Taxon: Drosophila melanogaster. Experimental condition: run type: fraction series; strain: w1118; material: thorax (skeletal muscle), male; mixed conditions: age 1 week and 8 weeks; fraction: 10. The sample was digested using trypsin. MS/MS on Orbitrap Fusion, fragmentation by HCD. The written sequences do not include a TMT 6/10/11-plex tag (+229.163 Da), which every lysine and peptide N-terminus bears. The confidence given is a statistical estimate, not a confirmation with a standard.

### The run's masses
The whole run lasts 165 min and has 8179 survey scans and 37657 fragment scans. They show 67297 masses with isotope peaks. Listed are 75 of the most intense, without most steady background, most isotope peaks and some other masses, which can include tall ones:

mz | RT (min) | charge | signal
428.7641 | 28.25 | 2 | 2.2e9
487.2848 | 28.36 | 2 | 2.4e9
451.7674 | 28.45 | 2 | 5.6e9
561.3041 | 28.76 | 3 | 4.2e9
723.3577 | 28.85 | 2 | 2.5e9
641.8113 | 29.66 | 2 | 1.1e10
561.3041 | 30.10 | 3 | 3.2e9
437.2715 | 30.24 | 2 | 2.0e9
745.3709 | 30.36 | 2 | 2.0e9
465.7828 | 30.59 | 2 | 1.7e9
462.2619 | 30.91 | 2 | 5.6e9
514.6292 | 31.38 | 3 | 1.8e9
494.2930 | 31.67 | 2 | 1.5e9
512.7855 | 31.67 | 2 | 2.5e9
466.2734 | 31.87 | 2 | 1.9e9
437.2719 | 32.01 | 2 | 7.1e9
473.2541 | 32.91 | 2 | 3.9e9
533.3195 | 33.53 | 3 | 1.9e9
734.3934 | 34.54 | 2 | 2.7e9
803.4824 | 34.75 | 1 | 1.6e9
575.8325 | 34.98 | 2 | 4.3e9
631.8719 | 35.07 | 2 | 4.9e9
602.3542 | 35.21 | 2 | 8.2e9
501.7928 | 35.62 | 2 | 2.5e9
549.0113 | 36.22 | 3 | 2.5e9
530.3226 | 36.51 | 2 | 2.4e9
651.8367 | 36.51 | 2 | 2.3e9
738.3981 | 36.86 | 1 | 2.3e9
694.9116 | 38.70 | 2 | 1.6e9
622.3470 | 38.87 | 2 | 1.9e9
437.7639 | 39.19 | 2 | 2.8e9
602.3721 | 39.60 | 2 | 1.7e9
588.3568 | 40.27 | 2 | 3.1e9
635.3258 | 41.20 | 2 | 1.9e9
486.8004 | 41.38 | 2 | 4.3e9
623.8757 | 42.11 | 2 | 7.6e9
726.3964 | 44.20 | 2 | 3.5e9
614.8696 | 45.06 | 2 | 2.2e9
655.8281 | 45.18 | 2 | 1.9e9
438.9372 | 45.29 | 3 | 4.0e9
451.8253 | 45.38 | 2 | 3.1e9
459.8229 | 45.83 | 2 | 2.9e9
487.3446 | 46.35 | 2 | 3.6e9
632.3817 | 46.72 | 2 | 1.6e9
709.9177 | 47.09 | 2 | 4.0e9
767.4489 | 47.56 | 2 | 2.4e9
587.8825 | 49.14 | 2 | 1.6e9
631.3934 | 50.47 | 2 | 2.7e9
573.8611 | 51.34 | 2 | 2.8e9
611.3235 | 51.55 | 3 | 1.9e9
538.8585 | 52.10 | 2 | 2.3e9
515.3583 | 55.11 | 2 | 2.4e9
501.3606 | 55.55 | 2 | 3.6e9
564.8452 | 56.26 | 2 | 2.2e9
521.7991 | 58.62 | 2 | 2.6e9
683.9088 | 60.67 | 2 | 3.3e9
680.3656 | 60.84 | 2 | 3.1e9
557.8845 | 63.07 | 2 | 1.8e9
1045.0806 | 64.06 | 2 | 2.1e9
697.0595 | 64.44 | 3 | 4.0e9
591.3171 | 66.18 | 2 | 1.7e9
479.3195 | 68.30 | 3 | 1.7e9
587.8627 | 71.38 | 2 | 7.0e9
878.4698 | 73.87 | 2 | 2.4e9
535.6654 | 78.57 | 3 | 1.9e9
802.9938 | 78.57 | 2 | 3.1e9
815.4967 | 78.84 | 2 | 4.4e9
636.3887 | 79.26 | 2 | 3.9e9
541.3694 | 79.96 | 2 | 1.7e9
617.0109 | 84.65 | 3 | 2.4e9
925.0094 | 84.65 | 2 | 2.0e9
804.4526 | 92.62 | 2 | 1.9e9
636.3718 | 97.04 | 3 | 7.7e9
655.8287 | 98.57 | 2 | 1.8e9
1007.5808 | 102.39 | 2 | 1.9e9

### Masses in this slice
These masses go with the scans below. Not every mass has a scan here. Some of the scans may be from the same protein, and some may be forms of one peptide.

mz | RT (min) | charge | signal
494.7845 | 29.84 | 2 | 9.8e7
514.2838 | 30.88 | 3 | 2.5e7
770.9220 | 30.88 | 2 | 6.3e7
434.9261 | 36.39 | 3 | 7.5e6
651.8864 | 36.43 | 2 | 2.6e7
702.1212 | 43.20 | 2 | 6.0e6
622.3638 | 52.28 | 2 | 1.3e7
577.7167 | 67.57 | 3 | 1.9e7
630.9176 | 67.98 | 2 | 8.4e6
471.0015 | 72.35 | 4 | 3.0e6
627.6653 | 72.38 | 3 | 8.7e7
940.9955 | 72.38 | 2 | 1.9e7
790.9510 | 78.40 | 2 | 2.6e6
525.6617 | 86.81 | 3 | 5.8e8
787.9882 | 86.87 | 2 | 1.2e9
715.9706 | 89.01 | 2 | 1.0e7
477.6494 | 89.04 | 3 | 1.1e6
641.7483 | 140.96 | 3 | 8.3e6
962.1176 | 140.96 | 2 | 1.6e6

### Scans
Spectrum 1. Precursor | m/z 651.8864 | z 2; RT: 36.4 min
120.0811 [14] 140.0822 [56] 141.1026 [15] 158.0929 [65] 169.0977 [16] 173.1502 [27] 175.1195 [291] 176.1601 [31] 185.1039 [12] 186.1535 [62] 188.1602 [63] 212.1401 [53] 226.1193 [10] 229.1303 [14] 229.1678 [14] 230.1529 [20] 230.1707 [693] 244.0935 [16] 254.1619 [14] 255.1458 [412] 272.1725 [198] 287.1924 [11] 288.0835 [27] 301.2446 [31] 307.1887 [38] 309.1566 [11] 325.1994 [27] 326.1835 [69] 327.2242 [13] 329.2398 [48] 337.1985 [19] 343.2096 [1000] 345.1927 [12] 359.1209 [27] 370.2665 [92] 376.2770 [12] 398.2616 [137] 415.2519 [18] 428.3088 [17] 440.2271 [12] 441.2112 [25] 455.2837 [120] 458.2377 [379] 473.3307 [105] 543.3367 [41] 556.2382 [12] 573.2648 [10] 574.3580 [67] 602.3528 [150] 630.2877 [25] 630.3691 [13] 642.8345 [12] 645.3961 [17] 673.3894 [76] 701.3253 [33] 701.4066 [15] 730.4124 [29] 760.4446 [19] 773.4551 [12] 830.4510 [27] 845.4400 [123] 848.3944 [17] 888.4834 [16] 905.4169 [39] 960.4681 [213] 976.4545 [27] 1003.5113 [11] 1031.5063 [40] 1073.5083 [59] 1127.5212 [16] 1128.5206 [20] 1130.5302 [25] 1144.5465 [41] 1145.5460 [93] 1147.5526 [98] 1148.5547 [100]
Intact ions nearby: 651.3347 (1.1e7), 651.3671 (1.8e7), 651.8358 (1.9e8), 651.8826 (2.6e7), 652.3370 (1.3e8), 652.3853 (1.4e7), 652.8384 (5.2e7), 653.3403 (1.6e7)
Best match: VVDSAEPK
Confidence in the match: 90%
Source protein: LD45254p (anon-WO0118547.398, Q9V9U3)
Fragment annotation: whole tag = 230.17, a1 = 301.24, b1 = 329.24, y1 = 376.28, b2 = 428.31, y2 = 473.33, b3 = 543.34, b4 = 630.37, b5 = 701.41, y5 = 760.44, b6 = 830.45

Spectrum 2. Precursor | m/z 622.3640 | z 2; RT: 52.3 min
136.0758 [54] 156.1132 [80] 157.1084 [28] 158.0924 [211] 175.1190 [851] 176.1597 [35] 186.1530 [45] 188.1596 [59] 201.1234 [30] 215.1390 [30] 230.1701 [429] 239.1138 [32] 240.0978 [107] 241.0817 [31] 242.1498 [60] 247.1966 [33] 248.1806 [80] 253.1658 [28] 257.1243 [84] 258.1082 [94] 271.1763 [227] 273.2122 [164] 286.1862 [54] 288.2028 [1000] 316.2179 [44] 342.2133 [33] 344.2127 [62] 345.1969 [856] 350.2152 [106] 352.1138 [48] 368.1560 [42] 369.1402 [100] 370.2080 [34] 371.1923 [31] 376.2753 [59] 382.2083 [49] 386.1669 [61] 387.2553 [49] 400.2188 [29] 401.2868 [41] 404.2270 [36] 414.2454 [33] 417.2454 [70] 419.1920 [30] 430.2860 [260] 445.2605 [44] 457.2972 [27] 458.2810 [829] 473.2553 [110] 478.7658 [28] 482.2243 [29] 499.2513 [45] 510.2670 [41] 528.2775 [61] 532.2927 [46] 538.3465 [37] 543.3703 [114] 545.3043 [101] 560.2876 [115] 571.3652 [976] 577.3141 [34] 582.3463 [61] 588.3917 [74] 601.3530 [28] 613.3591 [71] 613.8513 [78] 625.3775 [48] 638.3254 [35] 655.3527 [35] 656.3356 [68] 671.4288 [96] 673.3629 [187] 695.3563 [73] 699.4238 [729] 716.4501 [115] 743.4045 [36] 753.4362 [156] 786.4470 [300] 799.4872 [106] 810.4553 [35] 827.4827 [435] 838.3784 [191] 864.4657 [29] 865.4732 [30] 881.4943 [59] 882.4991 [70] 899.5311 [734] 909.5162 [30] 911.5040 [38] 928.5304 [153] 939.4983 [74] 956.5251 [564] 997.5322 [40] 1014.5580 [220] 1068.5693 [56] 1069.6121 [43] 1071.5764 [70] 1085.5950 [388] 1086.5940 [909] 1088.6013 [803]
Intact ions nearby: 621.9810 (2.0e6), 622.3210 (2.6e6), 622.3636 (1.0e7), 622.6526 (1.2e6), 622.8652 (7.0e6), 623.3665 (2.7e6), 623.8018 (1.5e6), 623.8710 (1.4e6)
Best match: DIIQQELR
Confidence in the match: 99%
Source protein: Molybdenum cofactor synthesis protein cinnamon (cin, P39205)
Fragment annotation: y1-18 = 157.11, y1-17 = 158.09, y1 = 175.12, whole tag = 230.17, internal-QE-18 = 240.10, internal-IQ = 242.15, internal-QQ = 257.12, internal-QE = 258.11, y2-17 = 271.18, y2 = 288.20, b1 = 345.20, internal-QQE-18 = 368.16, internal-IQQ = 370.21, internal-QEL = 371.19, internal-QQE = 386.17, y3-17 = 400.22, y3 = 417.25, a2 = 430.29, b2 = 458.28, internal-IQQE = 499.25, y4-17 = 528.28, a3 = 543.37, y4 = 545.30, b3 = 571.37, precursor-18^2+ = 613.36, precursor-17^2+ = 613.85, y5-18 = 655.35, y5-17 = 656.34, a4 = 671.43, y5 = 673.36, b4 = 699.42, y6 = 786.45, a5 = 799.49, b5-17 = 810.46, b5 = 827.48, y7-17 = 882.50, y7 = 899.53, a6 = 928.53, b6-17 = 939.50, b6 = 956.53, b7 = 1069.61

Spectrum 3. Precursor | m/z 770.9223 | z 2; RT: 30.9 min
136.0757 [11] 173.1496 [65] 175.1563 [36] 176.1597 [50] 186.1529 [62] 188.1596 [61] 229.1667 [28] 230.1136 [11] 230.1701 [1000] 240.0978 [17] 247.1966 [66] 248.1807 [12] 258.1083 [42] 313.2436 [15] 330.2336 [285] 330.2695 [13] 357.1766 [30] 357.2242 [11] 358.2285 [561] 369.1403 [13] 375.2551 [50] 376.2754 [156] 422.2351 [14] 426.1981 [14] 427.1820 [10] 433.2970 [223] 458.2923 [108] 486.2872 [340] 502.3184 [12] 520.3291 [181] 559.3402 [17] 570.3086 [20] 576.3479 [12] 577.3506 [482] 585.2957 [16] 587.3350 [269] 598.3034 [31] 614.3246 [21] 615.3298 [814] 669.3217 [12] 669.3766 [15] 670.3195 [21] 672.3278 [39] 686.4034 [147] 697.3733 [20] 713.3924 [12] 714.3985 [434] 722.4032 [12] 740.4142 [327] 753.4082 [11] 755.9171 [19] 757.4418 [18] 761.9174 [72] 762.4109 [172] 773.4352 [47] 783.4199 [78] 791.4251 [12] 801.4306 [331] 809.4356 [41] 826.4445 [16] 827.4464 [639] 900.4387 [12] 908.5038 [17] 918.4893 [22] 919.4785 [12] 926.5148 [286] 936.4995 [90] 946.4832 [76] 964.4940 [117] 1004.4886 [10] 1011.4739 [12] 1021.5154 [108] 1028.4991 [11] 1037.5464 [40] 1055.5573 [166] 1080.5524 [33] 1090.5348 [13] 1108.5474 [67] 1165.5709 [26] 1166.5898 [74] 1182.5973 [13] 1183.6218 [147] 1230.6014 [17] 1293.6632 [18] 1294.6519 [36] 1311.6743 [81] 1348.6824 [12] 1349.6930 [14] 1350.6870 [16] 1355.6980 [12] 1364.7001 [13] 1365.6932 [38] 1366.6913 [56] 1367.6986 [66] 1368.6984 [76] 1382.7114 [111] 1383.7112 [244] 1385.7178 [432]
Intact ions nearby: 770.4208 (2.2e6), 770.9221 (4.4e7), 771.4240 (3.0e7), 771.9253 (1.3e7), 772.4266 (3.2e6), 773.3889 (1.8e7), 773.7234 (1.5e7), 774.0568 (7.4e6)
Best match: QQEVSYGSGK
Confidence in the match: 99%
Source protein: Jabba, isoform C (Jabba, B7YZK5)
Fragment annotation: Imm-Y = 136.08, internal-QE-28 = 230.11, whole tag = 230.17, internal-QE-18 = 240.10, internal-QE = 258.11, a1 = 330.23, internal-QEV = 357.18, b1 = 358.23, y1 = 376.28, y2 = 433.30, a2 = 458.29, b2 = 486.29, y3-18 = 502.32, y3 = 520.33, y4-18 = 559.34, y4 = 577.35, a3 = 587.34, b3-17 = 598.30, b3 = 615.33, a4 = 686.40, b4-17 = 697.37, b4 = 714.40, y5-18 = 722.40, y5 = 740.41, precursor-18^2+ = 761.92, precursor-17^2+ = 762.41, a5 = 773.44, b5-18 = 783.42, b5 = 801.43, y6-18 = 809.44, y6 = 827.45, y7-18 = 908.50, y7 = 926.51, a6 = 936.50, b6-18 = 946.48, b6 = 964.49, b7-17 = 1004.49, b7 = 1021.52, y8-18 = 1037.55, y8 = 1055.56, a8 = 1080.55, b8-18 = 1090.53, b8 = 1108.55, b9 = 1165.57, y9-17 = 1166.59, y9 = 1183.62

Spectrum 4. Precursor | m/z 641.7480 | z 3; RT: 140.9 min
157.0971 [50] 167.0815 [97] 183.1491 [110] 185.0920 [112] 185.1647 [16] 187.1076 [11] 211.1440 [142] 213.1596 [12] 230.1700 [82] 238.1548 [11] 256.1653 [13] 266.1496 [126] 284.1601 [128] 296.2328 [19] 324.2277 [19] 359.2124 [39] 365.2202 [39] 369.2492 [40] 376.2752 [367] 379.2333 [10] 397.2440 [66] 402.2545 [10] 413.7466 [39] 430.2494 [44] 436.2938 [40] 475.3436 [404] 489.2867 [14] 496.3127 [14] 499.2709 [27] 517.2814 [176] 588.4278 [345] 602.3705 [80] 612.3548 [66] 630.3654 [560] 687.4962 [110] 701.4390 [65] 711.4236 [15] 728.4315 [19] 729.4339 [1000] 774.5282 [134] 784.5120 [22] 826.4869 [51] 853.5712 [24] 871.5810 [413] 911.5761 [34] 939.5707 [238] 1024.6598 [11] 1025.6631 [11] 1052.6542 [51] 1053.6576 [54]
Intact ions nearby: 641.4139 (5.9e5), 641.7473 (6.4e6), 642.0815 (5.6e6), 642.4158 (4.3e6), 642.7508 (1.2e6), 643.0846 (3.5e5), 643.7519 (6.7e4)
Best match: EASLVPLIPSVLVK
Confidence in the match: 99%
Source protein: LD24471p (LD24471, O77477)
Fragment annotation: internal-PS-28 = 157.10, internal-PS-18 = 167.08, internal-PL-28 = 183.15, internal-PS = 185.09, internal-LV-28 = 185.16, internal-SV = 187.11, internal-PL = 211.14, internal-LV = 213.16, whole tag = 230.17, internal-PSV-18 = 266.15, internal-PSV = 284.16, internal-PLI = 324.23, b1 = 359.21, y1 = 376.28, internal-SLVP = 397.24, a2 = 402.25, b2 = 430.25, y6^2+ = 436.29, y2 = 475.34, a3 = 489.29, internal-PSVLV = 496.31, b3-18 = 499.27, b3 = 517.28, y3 = 588.43, a4 = 602.37, b4-18 = 612.35, b4 = 630.37, y4 = 687.50, a5 = 701.44, b5-18 = 711.42, b5 = 729.43, y5 = 774.53, b6 = 826.49, y6-18 = 853.57, y6 = 871.58, a7 = 911.58, b7 = 939.57, a8 = 1024.66, a8 isotope = 1025.66, b8 = 1052.65, b8 isotope = 1053.66

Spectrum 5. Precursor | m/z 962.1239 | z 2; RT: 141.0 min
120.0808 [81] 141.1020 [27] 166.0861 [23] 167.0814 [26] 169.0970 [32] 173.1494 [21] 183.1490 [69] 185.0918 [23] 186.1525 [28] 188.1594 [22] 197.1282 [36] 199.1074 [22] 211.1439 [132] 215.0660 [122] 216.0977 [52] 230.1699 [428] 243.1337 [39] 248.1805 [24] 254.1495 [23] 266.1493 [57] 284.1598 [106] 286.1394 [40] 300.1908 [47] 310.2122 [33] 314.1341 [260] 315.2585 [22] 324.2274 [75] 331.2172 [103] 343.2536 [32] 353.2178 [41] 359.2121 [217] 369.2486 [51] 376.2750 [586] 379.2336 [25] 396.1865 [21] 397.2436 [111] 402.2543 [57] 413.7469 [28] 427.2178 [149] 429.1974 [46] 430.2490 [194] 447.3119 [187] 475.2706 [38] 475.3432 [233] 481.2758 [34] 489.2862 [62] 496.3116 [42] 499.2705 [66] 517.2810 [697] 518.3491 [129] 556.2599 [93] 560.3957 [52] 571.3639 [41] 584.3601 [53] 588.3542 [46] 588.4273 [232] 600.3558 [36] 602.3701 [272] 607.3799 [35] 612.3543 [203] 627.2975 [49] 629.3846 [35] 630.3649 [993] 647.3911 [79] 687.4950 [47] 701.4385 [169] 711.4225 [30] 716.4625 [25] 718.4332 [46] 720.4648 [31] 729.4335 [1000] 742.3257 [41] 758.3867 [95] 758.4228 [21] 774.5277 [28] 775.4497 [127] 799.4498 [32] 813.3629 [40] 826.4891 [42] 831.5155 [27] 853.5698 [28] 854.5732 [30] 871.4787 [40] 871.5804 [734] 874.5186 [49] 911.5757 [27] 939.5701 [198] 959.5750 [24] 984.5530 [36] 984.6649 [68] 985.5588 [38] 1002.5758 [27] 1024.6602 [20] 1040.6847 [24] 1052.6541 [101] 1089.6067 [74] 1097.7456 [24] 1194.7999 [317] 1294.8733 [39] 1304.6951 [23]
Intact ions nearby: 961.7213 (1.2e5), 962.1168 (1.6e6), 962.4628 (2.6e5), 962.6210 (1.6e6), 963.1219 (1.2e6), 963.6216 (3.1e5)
The same neutral mass as scan 4, at another charge and at about the same time. Recurring here: that scan's b7, b8, y1, y2, y3, y4, y5 and y6.
Best match: EASLVPLIPSVLVK
Confidence in the match: 90%
Source protein: LD24471p (LD24471, O77477)
Fragment annotation: internal-PS-18 = 167.08, internal-PL-28 = 183.15, internal-PS = 185.09, internal-VP = 197.13, internal-PL = 211.14, whole tag = 230.17, internal-PSV-18 = 266.15, internal-PSV = 284.16, internal-SLV = 300.19, internal-LVP = 310.21, internal-PLI = 324.23, a1 = 331.22, b1 = 359.21, y1 = 376.28, internal-SLVP = 397.24, a2 = 402.25, b2 = 430.25, y2 = 475.34, a3 = 489.29, internal-PSVLV = 496.31, b3-18 = 499.27, b3 = 517.28, y3 = 588.43, a4 = 602.37, internal-PLIPSV = 607.38, b4-18 = 612.35, b4 = 630.36, y4 = 687.50, a5 = 701.44, b5-18 = 711.42, b5 = 729.43, y5 = 774.53, b6 = 826.49, y6-18 = 853.57, y6-18 isotope = 854.57, y6 = 871.58, a7 = 911.58, b7 = 939.57, y7 = 984.66, a8 = 1024.66, b8 = 1052.65, y8 = 1097.75, y9 = 1194.80

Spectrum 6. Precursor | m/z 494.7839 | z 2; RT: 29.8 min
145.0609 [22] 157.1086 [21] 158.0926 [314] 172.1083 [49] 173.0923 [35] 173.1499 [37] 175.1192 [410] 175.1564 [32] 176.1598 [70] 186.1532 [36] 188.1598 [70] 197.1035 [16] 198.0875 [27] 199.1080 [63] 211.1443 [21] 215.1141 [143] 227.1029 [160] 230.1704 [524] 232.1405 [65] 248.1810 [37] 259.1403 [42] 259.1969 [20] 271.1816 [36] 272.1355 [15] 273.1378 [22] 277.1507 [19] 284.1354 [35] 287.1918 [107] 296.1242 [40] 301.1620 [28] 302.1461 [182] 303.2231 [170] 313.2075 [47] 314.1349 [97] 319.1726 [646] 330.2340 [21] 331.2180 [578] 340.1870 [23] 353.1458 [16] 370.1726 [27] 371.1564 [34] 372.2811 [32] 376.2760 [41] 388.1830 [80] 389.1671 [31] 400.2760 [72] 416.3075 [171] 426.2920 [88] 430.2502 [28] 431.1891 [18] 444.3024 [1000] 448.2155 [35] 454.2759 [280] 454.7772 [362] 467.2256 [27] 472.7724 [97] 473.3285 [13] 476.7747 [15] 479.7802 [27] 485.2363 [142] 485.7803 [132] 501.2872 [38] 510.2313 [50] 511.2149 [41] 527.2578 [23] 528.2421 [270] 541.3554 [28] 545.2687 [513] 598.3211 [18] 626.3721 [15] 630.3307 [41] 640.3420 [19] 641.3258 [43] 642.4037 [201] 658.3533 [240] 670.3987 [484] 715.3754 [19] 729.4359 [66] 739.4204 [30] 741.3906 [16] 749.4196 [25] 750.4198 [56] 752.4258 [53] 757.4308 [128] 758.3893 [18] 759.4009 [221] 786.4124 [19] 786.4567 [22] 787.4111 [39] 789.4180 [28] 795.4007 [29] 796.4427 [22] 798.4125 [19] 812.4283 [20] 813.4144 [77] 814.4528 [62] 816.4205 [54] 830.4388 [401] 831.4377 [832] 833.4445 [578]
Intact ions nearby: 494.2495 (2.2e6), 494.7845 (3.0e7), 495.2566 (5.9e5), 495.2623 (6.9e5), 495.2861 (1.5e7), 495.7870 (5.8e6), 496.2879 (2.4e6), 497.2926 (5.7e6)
Best match: TLPESGR
Confidence in the match: 99%
Source protein: IP16508p (Dmel\CG10799, A1Z9B5)
Fragment annotation: internal-SG = 145.06, y1-18 = 157.11, y1-17 = 158.09, y1 = 175.12, internal-PE-28 = 199.11, internal-LP = 211.14, y2-17 = 215.11, internal-PE = 227.10, whole tag = 230.17, y2 = 232.14, y5^2+ = 273.14, internal-PES-18 = 296.12, y3-18 = 301.16, y3-17 = 302.15, a1 = 303.22, internal-PES = 314.13, y3 = 319.17, b1 = 331.22, internal-LPE = 340.19, internal-PESG = 371.16, a2 = 416.31, b2-18 = 426.29, y4-17 = 431.19, b2 = 444.30, y4 = 448.22, precursor-18^2+ = 485.78, y5-18 = 527.26, y5-17 = 528.24, b3 = 541.36, y5 = 545.27, y6-18 = 640.34, y6-17 = 641.33, a4 = 642.40, y6 = 658.35, b4 = 670.40, a5 = 729.44, b5-18 = 739.42, b5 = 757.43, a6 = 786.46, b6-18 = 796.44, b6 = 814.45

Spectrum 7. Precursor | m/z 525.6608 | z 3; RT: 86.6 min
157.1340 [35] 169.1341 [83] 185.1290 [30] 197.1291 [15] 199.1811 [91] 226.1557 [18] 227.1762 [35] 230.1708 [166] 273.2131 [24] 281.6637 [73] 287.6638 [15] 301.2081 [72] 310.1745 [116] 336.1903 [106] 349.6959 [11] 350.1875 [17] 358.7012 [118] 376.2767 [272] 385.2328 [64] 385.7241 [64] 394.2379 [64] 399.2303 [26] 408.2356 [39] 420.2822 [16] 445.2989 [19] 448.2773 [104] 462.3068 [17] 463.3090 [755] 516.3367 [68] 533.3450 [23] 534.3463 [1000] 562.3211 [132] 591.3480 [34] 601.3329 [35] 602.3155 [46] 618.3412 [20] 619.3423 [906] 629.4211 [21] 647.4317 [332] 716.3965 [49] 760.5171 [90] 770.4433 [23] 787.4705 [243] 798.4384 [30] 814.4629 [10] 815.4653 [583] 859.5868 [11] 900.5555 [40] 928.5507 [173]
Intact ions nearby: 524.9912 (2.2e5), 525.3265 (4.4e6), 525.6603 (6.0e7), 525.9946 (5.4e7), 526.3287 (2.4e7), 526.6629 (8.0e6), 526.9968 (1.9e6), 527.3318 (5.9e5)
Best match: AFNGPVLIASK
Confidence in the match: 99%
Source protein: Succinate--CoA ligase [ADP-forming] subunit beta, mitochondrial (ScsbetaA, Q95U38)
Fragment annotation: internal-IA-28 = 157.13, internal-PV-28 = 169.13, internal-IA = 185.13, internal-PV = 197.13, internal-LI-28 = 199.18, internal-LI = 227.18, whole tag = 230.17, a1 = 273.21, b1 = 301.21, y1 = 376.28, a2 = 420.28, y2-18 = 445.30, b2 = 448.28, y2 = 463.31, y3-18 = 516.34, y3 = 534.35, b3 = 562.32, a4 = 591.35, b4-18 = 601.33, b4-17 = 602.32, b4 = 619.34, y4-18 = 629.42, y4 = 647.43, b5 = 716.40, y5 = 760.52, a6 = 787.47, b6-17 = 798.44, b6 = 815.47, y6 = 859.59, a7 = 900.56, b7 = 928.55

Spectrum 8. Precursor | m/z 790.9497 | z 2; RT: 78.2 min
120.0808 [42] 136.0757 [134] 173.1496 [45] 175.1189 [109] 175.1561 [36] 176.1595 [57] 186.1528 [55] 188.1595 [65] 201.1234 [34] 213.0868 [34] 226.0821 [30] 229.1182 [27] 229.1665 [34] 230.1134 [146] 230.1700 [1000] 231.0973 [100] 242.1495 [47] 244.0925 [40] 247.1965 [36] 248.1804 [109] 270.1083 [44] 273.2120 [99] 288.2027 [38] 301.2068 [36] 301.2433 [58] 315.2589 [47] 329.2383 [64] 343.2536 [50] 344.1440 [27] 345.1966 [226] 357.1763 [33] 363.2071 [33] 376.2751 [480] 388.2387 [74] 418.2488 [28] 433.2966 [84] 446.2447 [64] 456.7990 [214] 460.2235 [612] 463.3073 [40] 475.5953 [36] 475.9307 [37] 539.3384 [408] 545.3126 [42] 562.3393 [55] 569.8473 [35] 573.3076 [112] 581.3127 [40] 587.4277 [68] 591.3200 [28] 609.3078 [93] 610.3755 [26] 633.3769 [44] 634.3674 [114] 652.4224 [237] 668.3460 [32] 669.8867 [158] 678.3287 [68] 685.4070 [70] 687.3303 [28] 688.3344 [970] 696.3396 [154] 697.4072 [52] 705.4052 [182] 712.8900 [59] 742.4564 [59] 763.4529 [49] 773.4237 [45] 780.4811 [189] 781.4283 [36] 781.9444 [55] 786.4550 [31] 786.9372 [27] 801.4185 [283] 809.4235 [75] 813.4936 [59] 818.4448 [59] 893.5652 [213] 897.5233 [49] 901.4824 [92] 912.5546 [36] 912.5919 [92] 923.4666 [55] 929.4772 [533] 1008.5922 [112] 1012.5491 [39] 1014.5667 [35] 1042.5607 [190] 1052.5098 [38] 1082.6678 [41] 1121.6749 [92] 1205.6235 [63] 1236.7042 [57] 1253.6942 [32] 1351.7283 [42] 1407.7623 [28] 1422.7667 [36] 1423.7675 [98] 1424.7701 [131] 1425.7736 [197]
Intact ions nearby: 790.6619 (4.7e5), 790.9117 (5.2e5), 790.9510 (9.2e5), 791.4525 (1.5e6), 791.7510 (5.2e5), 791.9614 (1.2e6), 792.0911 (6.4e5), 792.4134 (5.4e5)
Best match: DDIDIQIYK
Confidence in the match: 99%
Source protein: LD24471p (LD24471, O77477)
Fragment annotation: Imm-Y = 136.08, internal-DI-28 = 201.12, internal-DI = 229.12, whole tag = 230.17, internal-IQ = 242.15, internal-DID = 344.14, b1 = 345.20, internal-DIQ = 357.18, y1 = 376.28, b2 = 460.22, y2 = 539.34, a3 = 545.31, b3 = 573.31, y3 = 652.42, b4 = 688.33, y4-17 = 763.45, a5 = 773.42, y4 = 780.48, precursor-18^2+ = 781.94, b5 = 801.42, y5 = 893.57, a6 = 901.48, b6 = 929.48, y6 = 1008.59, a7 = 1014.57, b7 = 1042.56, y7 = 1121.67, b8 = 1205.62, y8 = 1236.70

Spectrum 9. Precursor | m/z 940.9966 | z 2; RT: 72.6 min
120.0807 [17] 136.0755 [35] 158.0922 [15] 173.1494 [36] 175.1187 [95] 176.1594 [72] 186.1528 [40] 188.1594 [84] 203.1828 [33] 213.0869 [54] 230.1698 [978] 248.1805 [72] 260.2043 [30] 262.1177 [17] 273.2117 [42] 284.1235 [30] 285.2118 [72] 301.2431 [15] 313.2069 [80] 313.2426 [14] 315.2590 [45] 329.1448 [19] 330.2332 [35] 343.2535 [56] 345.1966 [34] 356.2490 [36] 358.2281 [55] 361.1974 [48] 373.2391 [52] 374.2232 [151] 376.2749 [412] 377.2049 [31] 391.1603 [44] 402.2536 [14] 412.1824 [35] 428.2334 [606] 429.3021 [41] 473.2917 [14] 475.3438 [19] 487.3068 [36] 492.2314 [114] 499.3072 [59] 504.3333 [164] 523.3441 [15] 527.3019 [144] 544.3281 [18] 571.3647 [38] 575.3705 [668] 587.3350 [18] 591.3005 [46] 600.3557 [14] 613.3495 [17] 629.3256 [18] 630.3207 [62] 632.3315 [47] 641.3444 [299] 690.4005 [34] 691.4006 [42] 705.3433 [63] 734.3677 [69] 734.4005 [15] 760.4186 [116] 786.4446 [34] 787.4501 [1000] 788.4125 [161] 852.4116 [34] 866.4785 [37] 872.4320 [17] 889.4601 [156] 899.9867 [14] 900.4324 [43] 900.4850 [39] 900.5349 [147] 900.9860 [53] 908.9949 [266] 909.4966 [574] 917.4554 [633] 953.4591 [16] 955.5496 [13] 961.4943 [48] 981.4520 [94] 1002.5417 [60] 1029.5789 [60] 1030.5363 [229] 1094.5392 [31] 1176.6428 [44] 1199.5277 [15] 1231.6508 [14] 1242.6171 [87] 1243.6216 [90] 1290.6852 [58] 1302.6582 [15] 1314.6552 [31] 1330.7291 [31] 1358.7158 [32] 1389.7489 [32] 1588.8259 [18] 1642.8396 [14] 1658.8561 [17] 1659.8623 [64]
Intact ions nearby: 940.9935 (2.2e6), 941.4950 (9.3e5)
Best match: M(ox)DVNFEIPDAQK
Confidence in the match: 99%
Source protein: Succinate--CoA ligase [ADP-forming] subunit beta, mitochondrial (ScsbetaA, Q95U38)
Fragment annotation: Imm-F = 120.08, whole tag = 230.17, internal-PDA = 284.12, internal-DVN = 329.14, y1 = 376.27, b1 = 377.20, internal-NFE = 391.16, internal-PDAQ = 412.18, b2-64 = 428.23, y2-17 = 487.31, b2 = 492.23, y2 = 504.33, b3-64 = 527.30, y3 = 575.37, b3 = 591.30, b4-64 = 641.34, y4 = 690.40, b4 = 705.34, y5 = 787.45, b5-64 = 788.41, b5 = 852.41, y6 = 900.53, precursor-64^2+ = 908.99, precursor-64^2+ isotope = 909.50, b6-64 = 917.46, a6 = 953.46, b6 = 981.45, y7 = 1029.58, b7-64 = 1030.54, b7 = 1094.54, y8 = 1176.64, b9-64 = 1242.62, b9-64 isotope = 1243.62, y9 = 1290.69, y10 = 1389.75

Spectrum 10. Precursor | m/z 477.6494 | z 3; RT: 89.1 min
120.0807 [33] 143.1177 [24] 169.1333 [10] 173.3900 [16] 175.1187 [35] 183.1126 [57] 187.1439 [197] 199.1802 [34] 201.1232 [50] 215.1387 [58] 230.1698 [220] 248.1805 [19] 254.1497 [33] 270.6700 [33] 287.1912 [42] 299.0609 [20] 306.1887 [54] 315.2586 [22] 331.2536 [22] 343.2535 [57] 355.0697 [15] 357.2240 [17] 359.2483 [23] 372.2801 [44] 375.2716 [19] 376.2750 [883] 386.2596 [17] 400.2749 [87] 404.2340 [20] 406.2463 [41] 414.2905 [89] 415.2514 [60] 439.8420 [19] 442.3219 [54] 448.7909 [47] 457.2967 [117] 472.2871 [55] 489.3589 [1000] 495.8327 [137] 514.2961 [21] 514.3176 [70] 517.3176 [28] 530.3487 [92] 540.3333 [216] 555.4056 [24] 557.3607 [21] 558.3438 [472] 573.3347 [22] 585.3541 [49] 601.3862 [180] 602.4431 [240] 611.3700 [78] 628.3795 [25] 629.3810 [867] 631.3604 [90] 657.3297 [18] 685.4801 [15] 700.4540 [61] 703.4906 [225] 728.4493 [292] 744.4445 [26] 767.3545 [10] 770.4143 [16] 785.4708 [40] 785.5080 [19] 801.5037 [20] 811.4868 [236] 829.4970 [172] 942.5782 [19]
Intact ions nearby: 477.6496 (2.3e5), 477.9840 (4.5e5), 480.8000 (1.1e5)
Best match: GIGTAVTLIK
Confidence in the match: 99%
Source protein: Uncharacterized protein, isoform C (Dmel\CG6454, Q8IMW9)
Fragment annotation: internal-VT-18 = 183.11, internal-TL-28 = 187.14, internal-VT = 201.12, internal-TL = 215.14, whole tag = 230.17, b1 = 287.19, y1-17 = 359.25, a2 = 372.28, y1 = 376.28, b2 = 400.27, b3 = 457.30, y2 = 489.36, a4 = 530.35, b4-18 = 540.33, b4 = 558.34, a5 = 601.39, y3 = 602.44, b5-18 = 611.37, b5 = 629.38, y4-18 = 685.48, a6 = 700.45, y4 = 703.49, b6 = 728.45, a7 = 801.50, b7-18 = 811.49, b7 = 829.50, b8 = 942.58

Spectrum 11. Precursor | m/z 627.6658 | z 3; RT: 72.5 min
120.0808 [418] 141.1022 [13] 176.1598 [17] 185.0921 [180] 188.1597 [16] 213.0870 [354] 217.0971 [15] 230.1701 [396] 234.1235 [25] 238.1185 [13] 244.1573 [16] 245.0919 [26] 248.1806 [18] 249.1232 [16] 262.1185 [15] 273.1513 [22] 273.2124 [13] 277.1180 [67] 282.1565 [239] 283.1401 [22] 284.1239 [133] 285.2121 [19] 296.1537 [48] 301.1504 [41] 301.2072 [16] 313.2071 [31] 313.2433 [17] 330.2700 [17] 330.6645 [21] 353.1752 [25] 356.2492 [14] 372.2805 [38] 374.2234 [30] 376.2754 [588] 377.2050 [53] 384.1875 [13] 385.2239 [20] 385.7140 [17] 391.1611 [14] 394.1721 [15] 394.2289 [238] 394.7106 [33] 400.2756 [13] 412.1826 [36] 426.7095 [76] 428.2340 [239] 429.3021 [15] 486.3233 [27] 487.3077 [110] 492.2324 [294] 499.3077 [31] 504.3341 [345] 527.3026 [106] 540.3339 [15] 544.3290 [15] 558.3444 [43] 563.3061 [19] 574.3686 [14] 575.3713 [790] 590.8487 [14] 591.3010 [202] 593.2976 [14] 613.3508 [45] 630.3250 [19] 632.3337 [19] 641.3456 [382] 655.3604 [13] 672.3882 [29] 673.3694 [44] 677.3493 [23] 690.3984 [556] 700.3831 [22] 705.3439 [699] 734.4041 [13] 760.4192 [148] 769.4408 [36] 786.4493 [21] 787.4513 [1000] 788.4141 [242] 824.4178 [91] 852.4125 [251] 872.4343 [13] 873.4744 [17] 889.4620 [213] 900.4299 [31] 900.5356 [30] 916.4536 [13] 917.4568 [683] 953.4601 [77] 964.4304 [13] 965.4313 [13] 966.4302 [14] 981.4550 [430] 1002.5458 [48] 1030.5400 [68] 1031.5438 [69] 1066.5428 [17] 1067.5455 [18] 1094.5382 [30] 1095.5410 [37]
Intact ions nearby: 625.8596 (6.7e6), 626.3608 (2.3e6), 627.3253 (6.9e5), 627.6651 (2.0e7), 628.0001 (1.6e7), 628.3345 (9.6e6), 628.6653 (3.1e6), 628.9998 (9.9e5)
The same neutral mass as scan 9, at another charge and at about the same time. Shared peaks include scan 9's b6, b7, y1, y2, y3, y4, y5 and y6.
Best match: M(ox)DVNFEIPDAQK
Confidence in the match: 99%
Source protein: Succinate--CoA ligase [ADP-forming] subunit beta, mitochondrial (ScsbetaA, Q95U38)
Fragment annotation: Imm-F = 120.08, internal-PD-28 = 185.09, internal-PD = 213.09, whole tag = 230.17, internal-NF-28 = 234.12, y2-17^2+ = 244.16, internal-FE-28 = 249.12, internal-NF = 262.12, internal-FE = 277.12, internal-PDA = 284.12, y1 = 376.28, b1 = 377.21, y5-18^2+ = 385.22, y5-17^2+ = 385.71, internal-NFE = 391.16, y5^2+ = 394.23, internal-PDAQ = 412.18, b2-64 = 428.23, y2-18 = 486.32, y2-17 = 487.31, b2 = 492.23, y2 = 504.33, b3-64 = 527.30, y3-17 = 558.34, a3 = 563.31, y3 = 575.37, b3 = 591.30, b4-64 = 641.35, y4-18 = 672.39, y4-17 = 673.37, a4 = 677.35, y4 = 690.40, b4 = 705.34, y5-18 = 769.44, y5 = 787.45, b5-64 = 788.41, a5 = 824.42, b5 = 852.41, y6 = 900.54, b6-64 = 917.46, a6 = 953.46, b6-17 = 964.43, b6-17 isotope = 965.43, b6-17 2nd isotope = 966.43, b6 = 981.46, b7-64 = 1030.54, b7-64 isotope = 1031.54, a7 = 1066.54, a7 isotope = 1067.55, b7 = 1094.54, b7 isotope = 1095.54

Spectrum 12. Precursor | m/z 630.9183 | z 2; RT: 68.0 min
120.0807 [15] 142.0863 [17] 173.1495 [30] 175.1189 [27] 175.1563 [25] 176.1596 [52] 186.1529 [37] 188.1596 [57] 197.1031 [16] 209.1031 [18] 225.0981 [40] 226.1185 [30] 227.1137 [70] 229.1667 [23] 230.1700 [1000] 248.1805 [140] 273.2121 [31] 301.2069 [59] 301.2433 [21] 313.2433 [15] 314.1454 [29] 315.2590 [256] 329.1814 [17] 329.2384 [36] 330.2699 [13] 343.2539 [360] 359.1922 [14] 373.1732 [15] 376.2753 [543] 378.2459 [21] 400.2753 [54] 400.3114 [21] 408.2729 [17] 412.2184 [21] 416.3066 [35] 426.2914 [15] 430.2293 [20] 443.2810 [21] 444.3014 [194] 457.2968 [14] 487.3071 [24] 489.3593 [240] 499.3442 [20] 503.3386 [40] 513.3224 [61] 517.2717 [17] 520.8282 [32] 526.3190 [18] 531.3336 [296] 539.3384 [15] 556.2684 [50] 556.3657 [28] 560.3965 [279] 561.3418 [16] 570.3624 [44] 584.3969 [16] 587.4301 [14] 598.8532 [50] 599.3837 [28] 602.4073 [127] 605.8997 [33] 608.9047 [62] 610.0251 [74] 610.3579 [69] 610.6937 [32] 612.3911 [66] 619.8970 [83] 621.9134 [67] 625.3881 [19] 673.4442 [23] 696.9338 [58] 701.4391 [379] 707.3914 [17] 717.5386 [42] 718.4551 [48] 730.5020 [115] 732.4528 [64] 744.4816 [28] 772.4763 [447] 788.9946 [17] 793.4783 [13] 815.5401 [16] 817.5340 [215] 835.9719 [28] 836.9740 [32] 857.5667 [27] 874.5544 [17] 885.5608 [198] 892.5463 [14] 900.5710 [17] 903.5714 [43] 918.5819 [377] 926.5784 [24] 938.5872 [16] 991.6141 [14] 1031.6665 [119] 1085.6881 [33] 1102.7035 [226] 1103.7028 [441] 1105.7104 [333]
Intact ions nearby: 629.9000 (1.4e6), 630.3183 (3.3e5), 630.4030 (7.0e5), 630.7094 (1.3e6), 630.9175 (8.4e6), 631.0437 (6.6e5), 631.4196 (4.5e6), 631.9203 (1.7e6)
Best match: LTSVAAIK
Confidence in the match: 99%
Source protein: Uncharacterized protein, isoform C (mdcds_8484, M9PCP3)
Fragment annotation: whole tag = 230.17, a1 = 315.26, internal-SVAA = 329.18, b1 = 343.25, internal-TSVA = 359.19, y1 = 376.28, a2 = 416.31, b2-18 = 426.29, b2 = 444.30, y2 = 489.36, a3 = 503.34, b3-18 = 513.32, b3 = 531.33, y3 = 560.40, b4-18 = 612.39, precursor-18^2+ = 621.91, a5 = 673.44, b5 = 701.44, y5 = 730.50, a6 = 744.48, b6 = 772.48, y6 = 817.53, a7 = 857.57, b7 = 885.56, y7-18 = 900.57, y7 = 918.58

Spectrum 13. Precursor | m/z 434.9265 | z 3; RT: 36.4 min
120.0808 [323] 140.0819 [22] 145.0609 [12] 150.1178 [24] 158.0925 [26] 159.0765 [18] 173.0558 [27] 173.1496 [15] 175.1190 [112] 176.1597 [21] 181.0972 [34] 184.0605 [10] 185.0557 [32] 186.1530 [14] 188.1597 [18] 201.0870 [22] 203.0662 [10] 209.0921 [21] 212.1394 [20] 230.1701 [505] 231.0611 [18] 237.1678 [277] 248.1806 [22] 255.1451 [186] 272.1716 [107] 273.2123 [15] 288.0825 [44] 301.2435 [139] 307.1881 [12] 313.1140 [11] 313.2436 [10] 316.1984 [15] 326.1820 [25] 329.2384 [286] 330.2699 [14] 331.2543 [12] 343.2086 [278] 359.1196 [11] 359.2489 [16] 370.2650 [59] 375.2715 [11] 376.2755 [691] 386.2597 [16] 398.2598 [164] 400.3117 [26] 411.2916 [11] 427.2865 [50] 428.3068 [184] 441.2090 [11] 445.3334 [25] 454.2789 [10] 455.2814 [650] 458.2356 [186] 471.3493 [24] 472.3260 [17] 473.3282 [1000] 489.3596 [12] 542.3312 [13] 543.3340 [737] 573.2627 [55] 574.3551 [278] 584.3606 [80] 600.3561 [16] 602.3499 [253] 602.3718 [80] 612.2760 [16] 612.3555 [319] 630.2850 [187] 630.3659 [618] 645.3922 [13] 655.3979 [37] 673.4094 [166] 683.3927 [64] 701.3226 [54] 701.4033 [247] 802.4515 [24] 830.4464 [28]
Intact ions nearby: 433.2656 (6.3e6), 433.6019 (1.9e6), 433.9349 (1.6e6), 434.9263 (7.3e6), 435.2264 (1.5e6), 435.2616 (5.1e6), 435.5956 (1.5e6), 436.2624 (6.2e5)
Same neutral mass as scan 1, at another charge and at about the same time. Recurring here: scan 1's b1, b2, b3, b4, b5, b6, y1 and y2.
Best match: VVDSAEPK
Confidence in the match: 99%
Source protein: LD45254p (anon-WO0118547.398, Q9V9U3)
Fragment annotation: internal-SA = 159.08, internal-DS-18 = 185.06, internal-AE = 201.09, internal-DS = 203.07, whole tag = 230.17, y2^2+ = 237.17, a1 = 301.24, b1 = 329.24, y1-17 = 359.25, y1 = 376.28, a2 = 400.31, b2 = 428.31, y2 = 473.33, b3 = 543.33, y3-18 = 584.36, y3 = 602.37, b4-18 = 612.36, b4 = 630.37, y4-18 = 655.40, y4 = 673.41, b5-18 = 683.39, b5 = 701.40, a6 = 802.45, b6 = 830.45

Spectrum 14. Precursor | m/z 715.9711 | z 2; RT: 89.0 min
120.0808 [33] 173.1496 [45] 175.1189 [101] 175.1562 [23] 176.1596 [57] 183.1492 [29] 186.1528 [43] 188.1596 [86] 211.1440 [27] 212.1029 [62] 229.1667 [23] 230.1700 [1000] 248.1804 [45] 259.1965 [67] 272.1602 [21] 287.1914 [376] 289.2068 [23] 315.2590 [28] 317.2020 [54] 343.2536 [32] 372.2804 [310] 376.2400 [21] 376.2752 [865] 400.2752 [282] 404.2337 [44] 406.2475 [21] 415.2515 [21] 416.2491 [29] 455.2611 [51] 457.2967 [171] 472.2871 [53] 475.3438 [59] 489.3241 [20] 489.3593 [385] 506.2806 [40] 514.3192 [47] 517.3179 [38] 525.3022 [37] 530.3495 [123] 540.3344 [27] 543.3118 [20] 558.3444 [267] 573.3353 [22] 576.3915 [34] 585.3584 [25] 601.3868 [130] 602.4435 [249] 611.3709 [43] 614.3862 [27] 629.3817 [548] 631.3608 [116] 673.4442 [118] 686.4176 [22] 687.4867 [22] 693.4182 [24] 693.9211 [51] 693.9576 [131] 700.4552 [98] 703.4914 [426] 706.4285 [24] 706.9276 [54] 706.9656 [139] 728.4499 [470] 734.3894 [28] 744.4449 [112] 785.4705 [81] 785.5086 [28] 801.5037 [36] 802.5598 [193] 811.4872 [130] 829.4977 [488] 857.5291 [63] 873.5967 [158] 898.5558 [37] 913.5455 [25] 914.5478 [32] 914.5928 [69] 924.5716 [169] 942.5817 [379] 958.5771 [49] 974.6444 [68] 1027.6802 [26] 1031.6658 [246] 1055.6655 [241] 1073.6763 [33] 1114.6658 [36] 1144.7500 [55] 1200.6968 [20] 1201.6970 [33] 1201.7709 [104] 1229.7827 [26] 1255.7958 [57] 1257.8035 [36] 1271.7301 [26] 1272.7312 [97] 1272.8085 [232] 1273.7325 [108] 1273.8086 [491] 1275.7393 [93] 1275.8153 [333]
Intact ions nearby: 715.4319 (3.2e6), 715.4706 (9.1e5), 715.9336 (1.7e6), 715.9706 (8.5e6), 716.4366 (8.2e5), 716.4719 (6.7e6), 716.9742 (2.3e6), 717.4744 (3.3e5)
The same neutral mass as scan 10, in a different charge state and at about the same time. Recurring here: scan 10's b5, b6, b7, b8, y1, y2, y3 and y4.
Best match: GIGTAVTLIK
Confidence in the match: 99%
Source protein: Uncharacterized protein, isoform C (Dmel\CG6454, Q8IMW9)
Fragment annotation: whole tag = 230.17, a1 = 259.20, internal-IGT = 272.16, b1 = 287.19, a2 = 372.28, y1 = 376.28, b2 = 400.28, b3 = 457.30, y2 = 489.36, a4 = 530.35, b4-18 = 540.33, b4 = 558.34, a5 = 601.39, y3 = 602.44, b5-18 = 611.37, b5 = 629.38, a6 = 700.46, y4 = 703.49, precursor-18^2+ = 706.97, b6 = 728.45, a7 = 801.50, y5 = 802.56, b7-18 = 811.49, b7 = 829.50, y6 = 873.60, a8 = 914.59, b8-18 = 924.57, b8 = 942.58, y7 = 974.64, y8 = 1031.67, b9 = 1055.67, y9 = 1144.75

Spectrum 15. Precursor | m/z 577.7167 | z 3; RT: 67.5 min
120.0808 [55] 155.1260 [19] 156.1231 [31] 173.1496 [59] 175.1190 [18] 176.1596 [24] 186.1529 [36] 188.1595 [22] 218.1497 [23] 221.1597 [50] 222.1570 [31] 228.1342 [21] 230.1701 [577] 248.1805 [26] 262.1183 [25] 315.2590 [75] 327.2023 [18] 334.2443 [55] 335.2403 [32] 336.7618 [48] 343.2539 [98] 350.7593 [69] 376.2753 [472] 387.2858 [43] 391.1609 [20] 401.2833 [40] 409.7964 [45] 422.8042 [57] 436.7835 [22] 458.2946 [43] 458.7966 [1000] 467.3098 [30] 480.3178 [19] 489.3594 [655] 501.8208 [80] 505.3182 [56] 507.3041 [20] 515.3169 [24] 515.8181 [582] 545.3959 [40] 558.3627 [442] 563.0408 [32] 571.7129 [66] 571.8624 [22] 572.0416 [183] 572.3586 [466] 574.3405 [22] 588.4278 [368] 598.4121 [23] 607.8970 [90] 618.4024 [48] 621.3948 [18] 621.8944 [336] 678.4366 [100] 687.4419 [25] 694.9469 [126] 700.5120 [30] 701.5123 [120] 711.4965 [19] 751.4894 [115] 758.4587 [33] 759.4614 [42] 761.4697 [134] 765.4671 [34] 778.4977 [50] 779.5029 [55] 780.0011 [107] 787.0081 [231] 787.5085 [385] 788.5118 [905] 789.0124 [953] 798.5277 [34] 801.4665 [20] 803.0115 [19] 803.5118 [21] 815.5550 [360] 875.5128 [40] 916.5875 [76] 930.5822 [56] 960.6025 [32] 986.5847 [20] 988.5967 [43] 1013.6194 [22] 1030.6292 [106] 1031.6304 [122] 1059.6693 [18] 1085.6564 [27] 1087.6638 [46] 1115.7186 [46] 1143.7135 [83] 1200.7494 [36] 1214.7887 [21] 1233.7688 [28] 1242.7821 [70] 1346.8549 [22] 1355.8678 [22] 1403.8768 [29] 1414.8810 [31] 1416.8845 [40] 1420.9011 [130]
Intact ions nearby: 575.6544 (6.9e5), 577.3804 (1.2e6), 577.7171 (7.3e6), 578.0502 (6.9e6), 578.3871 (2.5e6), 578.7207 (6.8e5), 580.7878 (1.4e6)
Best match: LKTDNLVLK
Confidence in the match: 99%
Source protein: Succinate--CoA ligase [ADP-forming] subunit beta, mitochondrial (ScsbetaA, Q95U38)
Fragment annotation: internal-NL = 228.13, whole tag = 230.17, a1 = 315.26, internal-NLV = 327.20, b1 = 343.25, b2^2+ = 350.76, y1 = 376.28, b3^2+ = 401.28, b4^2+ = 458.80, y2 = 489.36, b5-17^2+ = 507.30, b5^2+ = 515.82, precursor-18^3+ = 571.71, precursor-17^3+ = 572.04, b6^2+ = 572.36, internal-KTD = 574.34, y3 = 588.43, b7^2+ = 621.89, b8^2+ = 678.44, y8^2+ = 694.95, b2 = 700.51, y4 = 701.51, y5-17 = 798.53, y5 = 815.56, b4 = 916.59, y6 = 930.58, b5 = 1030.63, y7 = 1031.63, a6 = 1115.72, b6 = 1143.71, a7 = 1214.79, b7 = 1242.78, b8 = 1355.87

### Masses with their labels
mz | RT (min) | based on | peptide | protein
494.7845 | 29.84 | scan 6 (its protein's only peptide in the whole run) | TLPESGR | IP16508p (A1Z9B5) (rests on one peptide)
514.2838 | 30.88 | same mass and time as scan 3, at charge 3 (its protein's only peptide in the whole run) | QQEVSYGSGK | Jabba (rests on one peptide)
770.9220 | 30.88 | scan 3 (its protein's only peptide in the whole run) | QQEVSYGSGK | Jabba (rests on one peptide)
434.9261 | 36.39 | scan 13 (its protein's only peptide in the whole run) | VVDSAEPK | LD45254p (Q9V9U3) (rests on one peptide)
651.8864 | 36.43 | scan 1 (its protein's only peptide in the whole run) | VVDSAEPK | LD45254p (Q9V9U3) (rests on one peptide)
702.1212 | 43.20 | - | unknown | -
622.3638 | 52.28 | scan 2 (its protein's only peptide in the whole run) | DIIQQELR | cin (rests on one peptide)
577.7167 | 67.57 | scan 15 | LKTDNLVLK | ScsbetaA
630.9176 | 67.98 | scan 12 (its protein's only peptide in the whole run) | LTSVAAIK | Uncharacterized protein, isoform C (M9PCP3) (rests on one peptide)
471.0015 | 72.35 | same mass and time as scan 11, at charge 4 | M(ox)DVNFEIPDAQK | ScsbetaA
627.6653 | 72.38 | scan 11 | M(ox)DVNFEIPDAQK | ScsbetaA
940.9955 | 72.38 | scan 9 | M(ox)DVNFEIPDAQK | ScsbetaA
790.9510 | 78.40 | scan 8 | DDIDIQIYK | LD24471p (O77477)
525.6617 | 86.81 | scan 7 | AFNGPVLIASK | ScsbetaA
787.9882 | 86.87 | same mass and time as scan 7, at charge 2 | AFNGPVLIASK | ScsbetaA
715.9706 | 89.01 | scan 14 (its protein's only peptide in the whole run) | GIGTAVTLIK | Uncharacterized protein, isoform C (Q8IMW9) (rests on one peptide)
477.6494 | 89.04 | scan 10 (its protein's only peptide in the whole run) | GIGTAVTLIK | Uncharacterized protein, isoform C (Q8IMW9) (rests on one peptide)
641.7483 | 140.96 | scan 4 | EASLVPLIPSVLVK | LD24471p (O77477)
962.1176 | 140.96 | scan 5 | EASLVPLIPSVLVK | LD24471p (O77477)

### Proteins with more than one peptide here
- Scans 4, 5 and 8: 2 peptides of LD24471p (LD24471, O77477). These scans cover residues 72-85 and 366-374 of its 406 residues.
- Scans 7, 9, 11 and 15: 3 peptides of Succinate--CoA ligase [ADP-forming] subunit beta, mitochondrial (ScsbetaA, Q95U38). These scans cover residues 75-83, 161-171 and 441-452 of its 503 residues.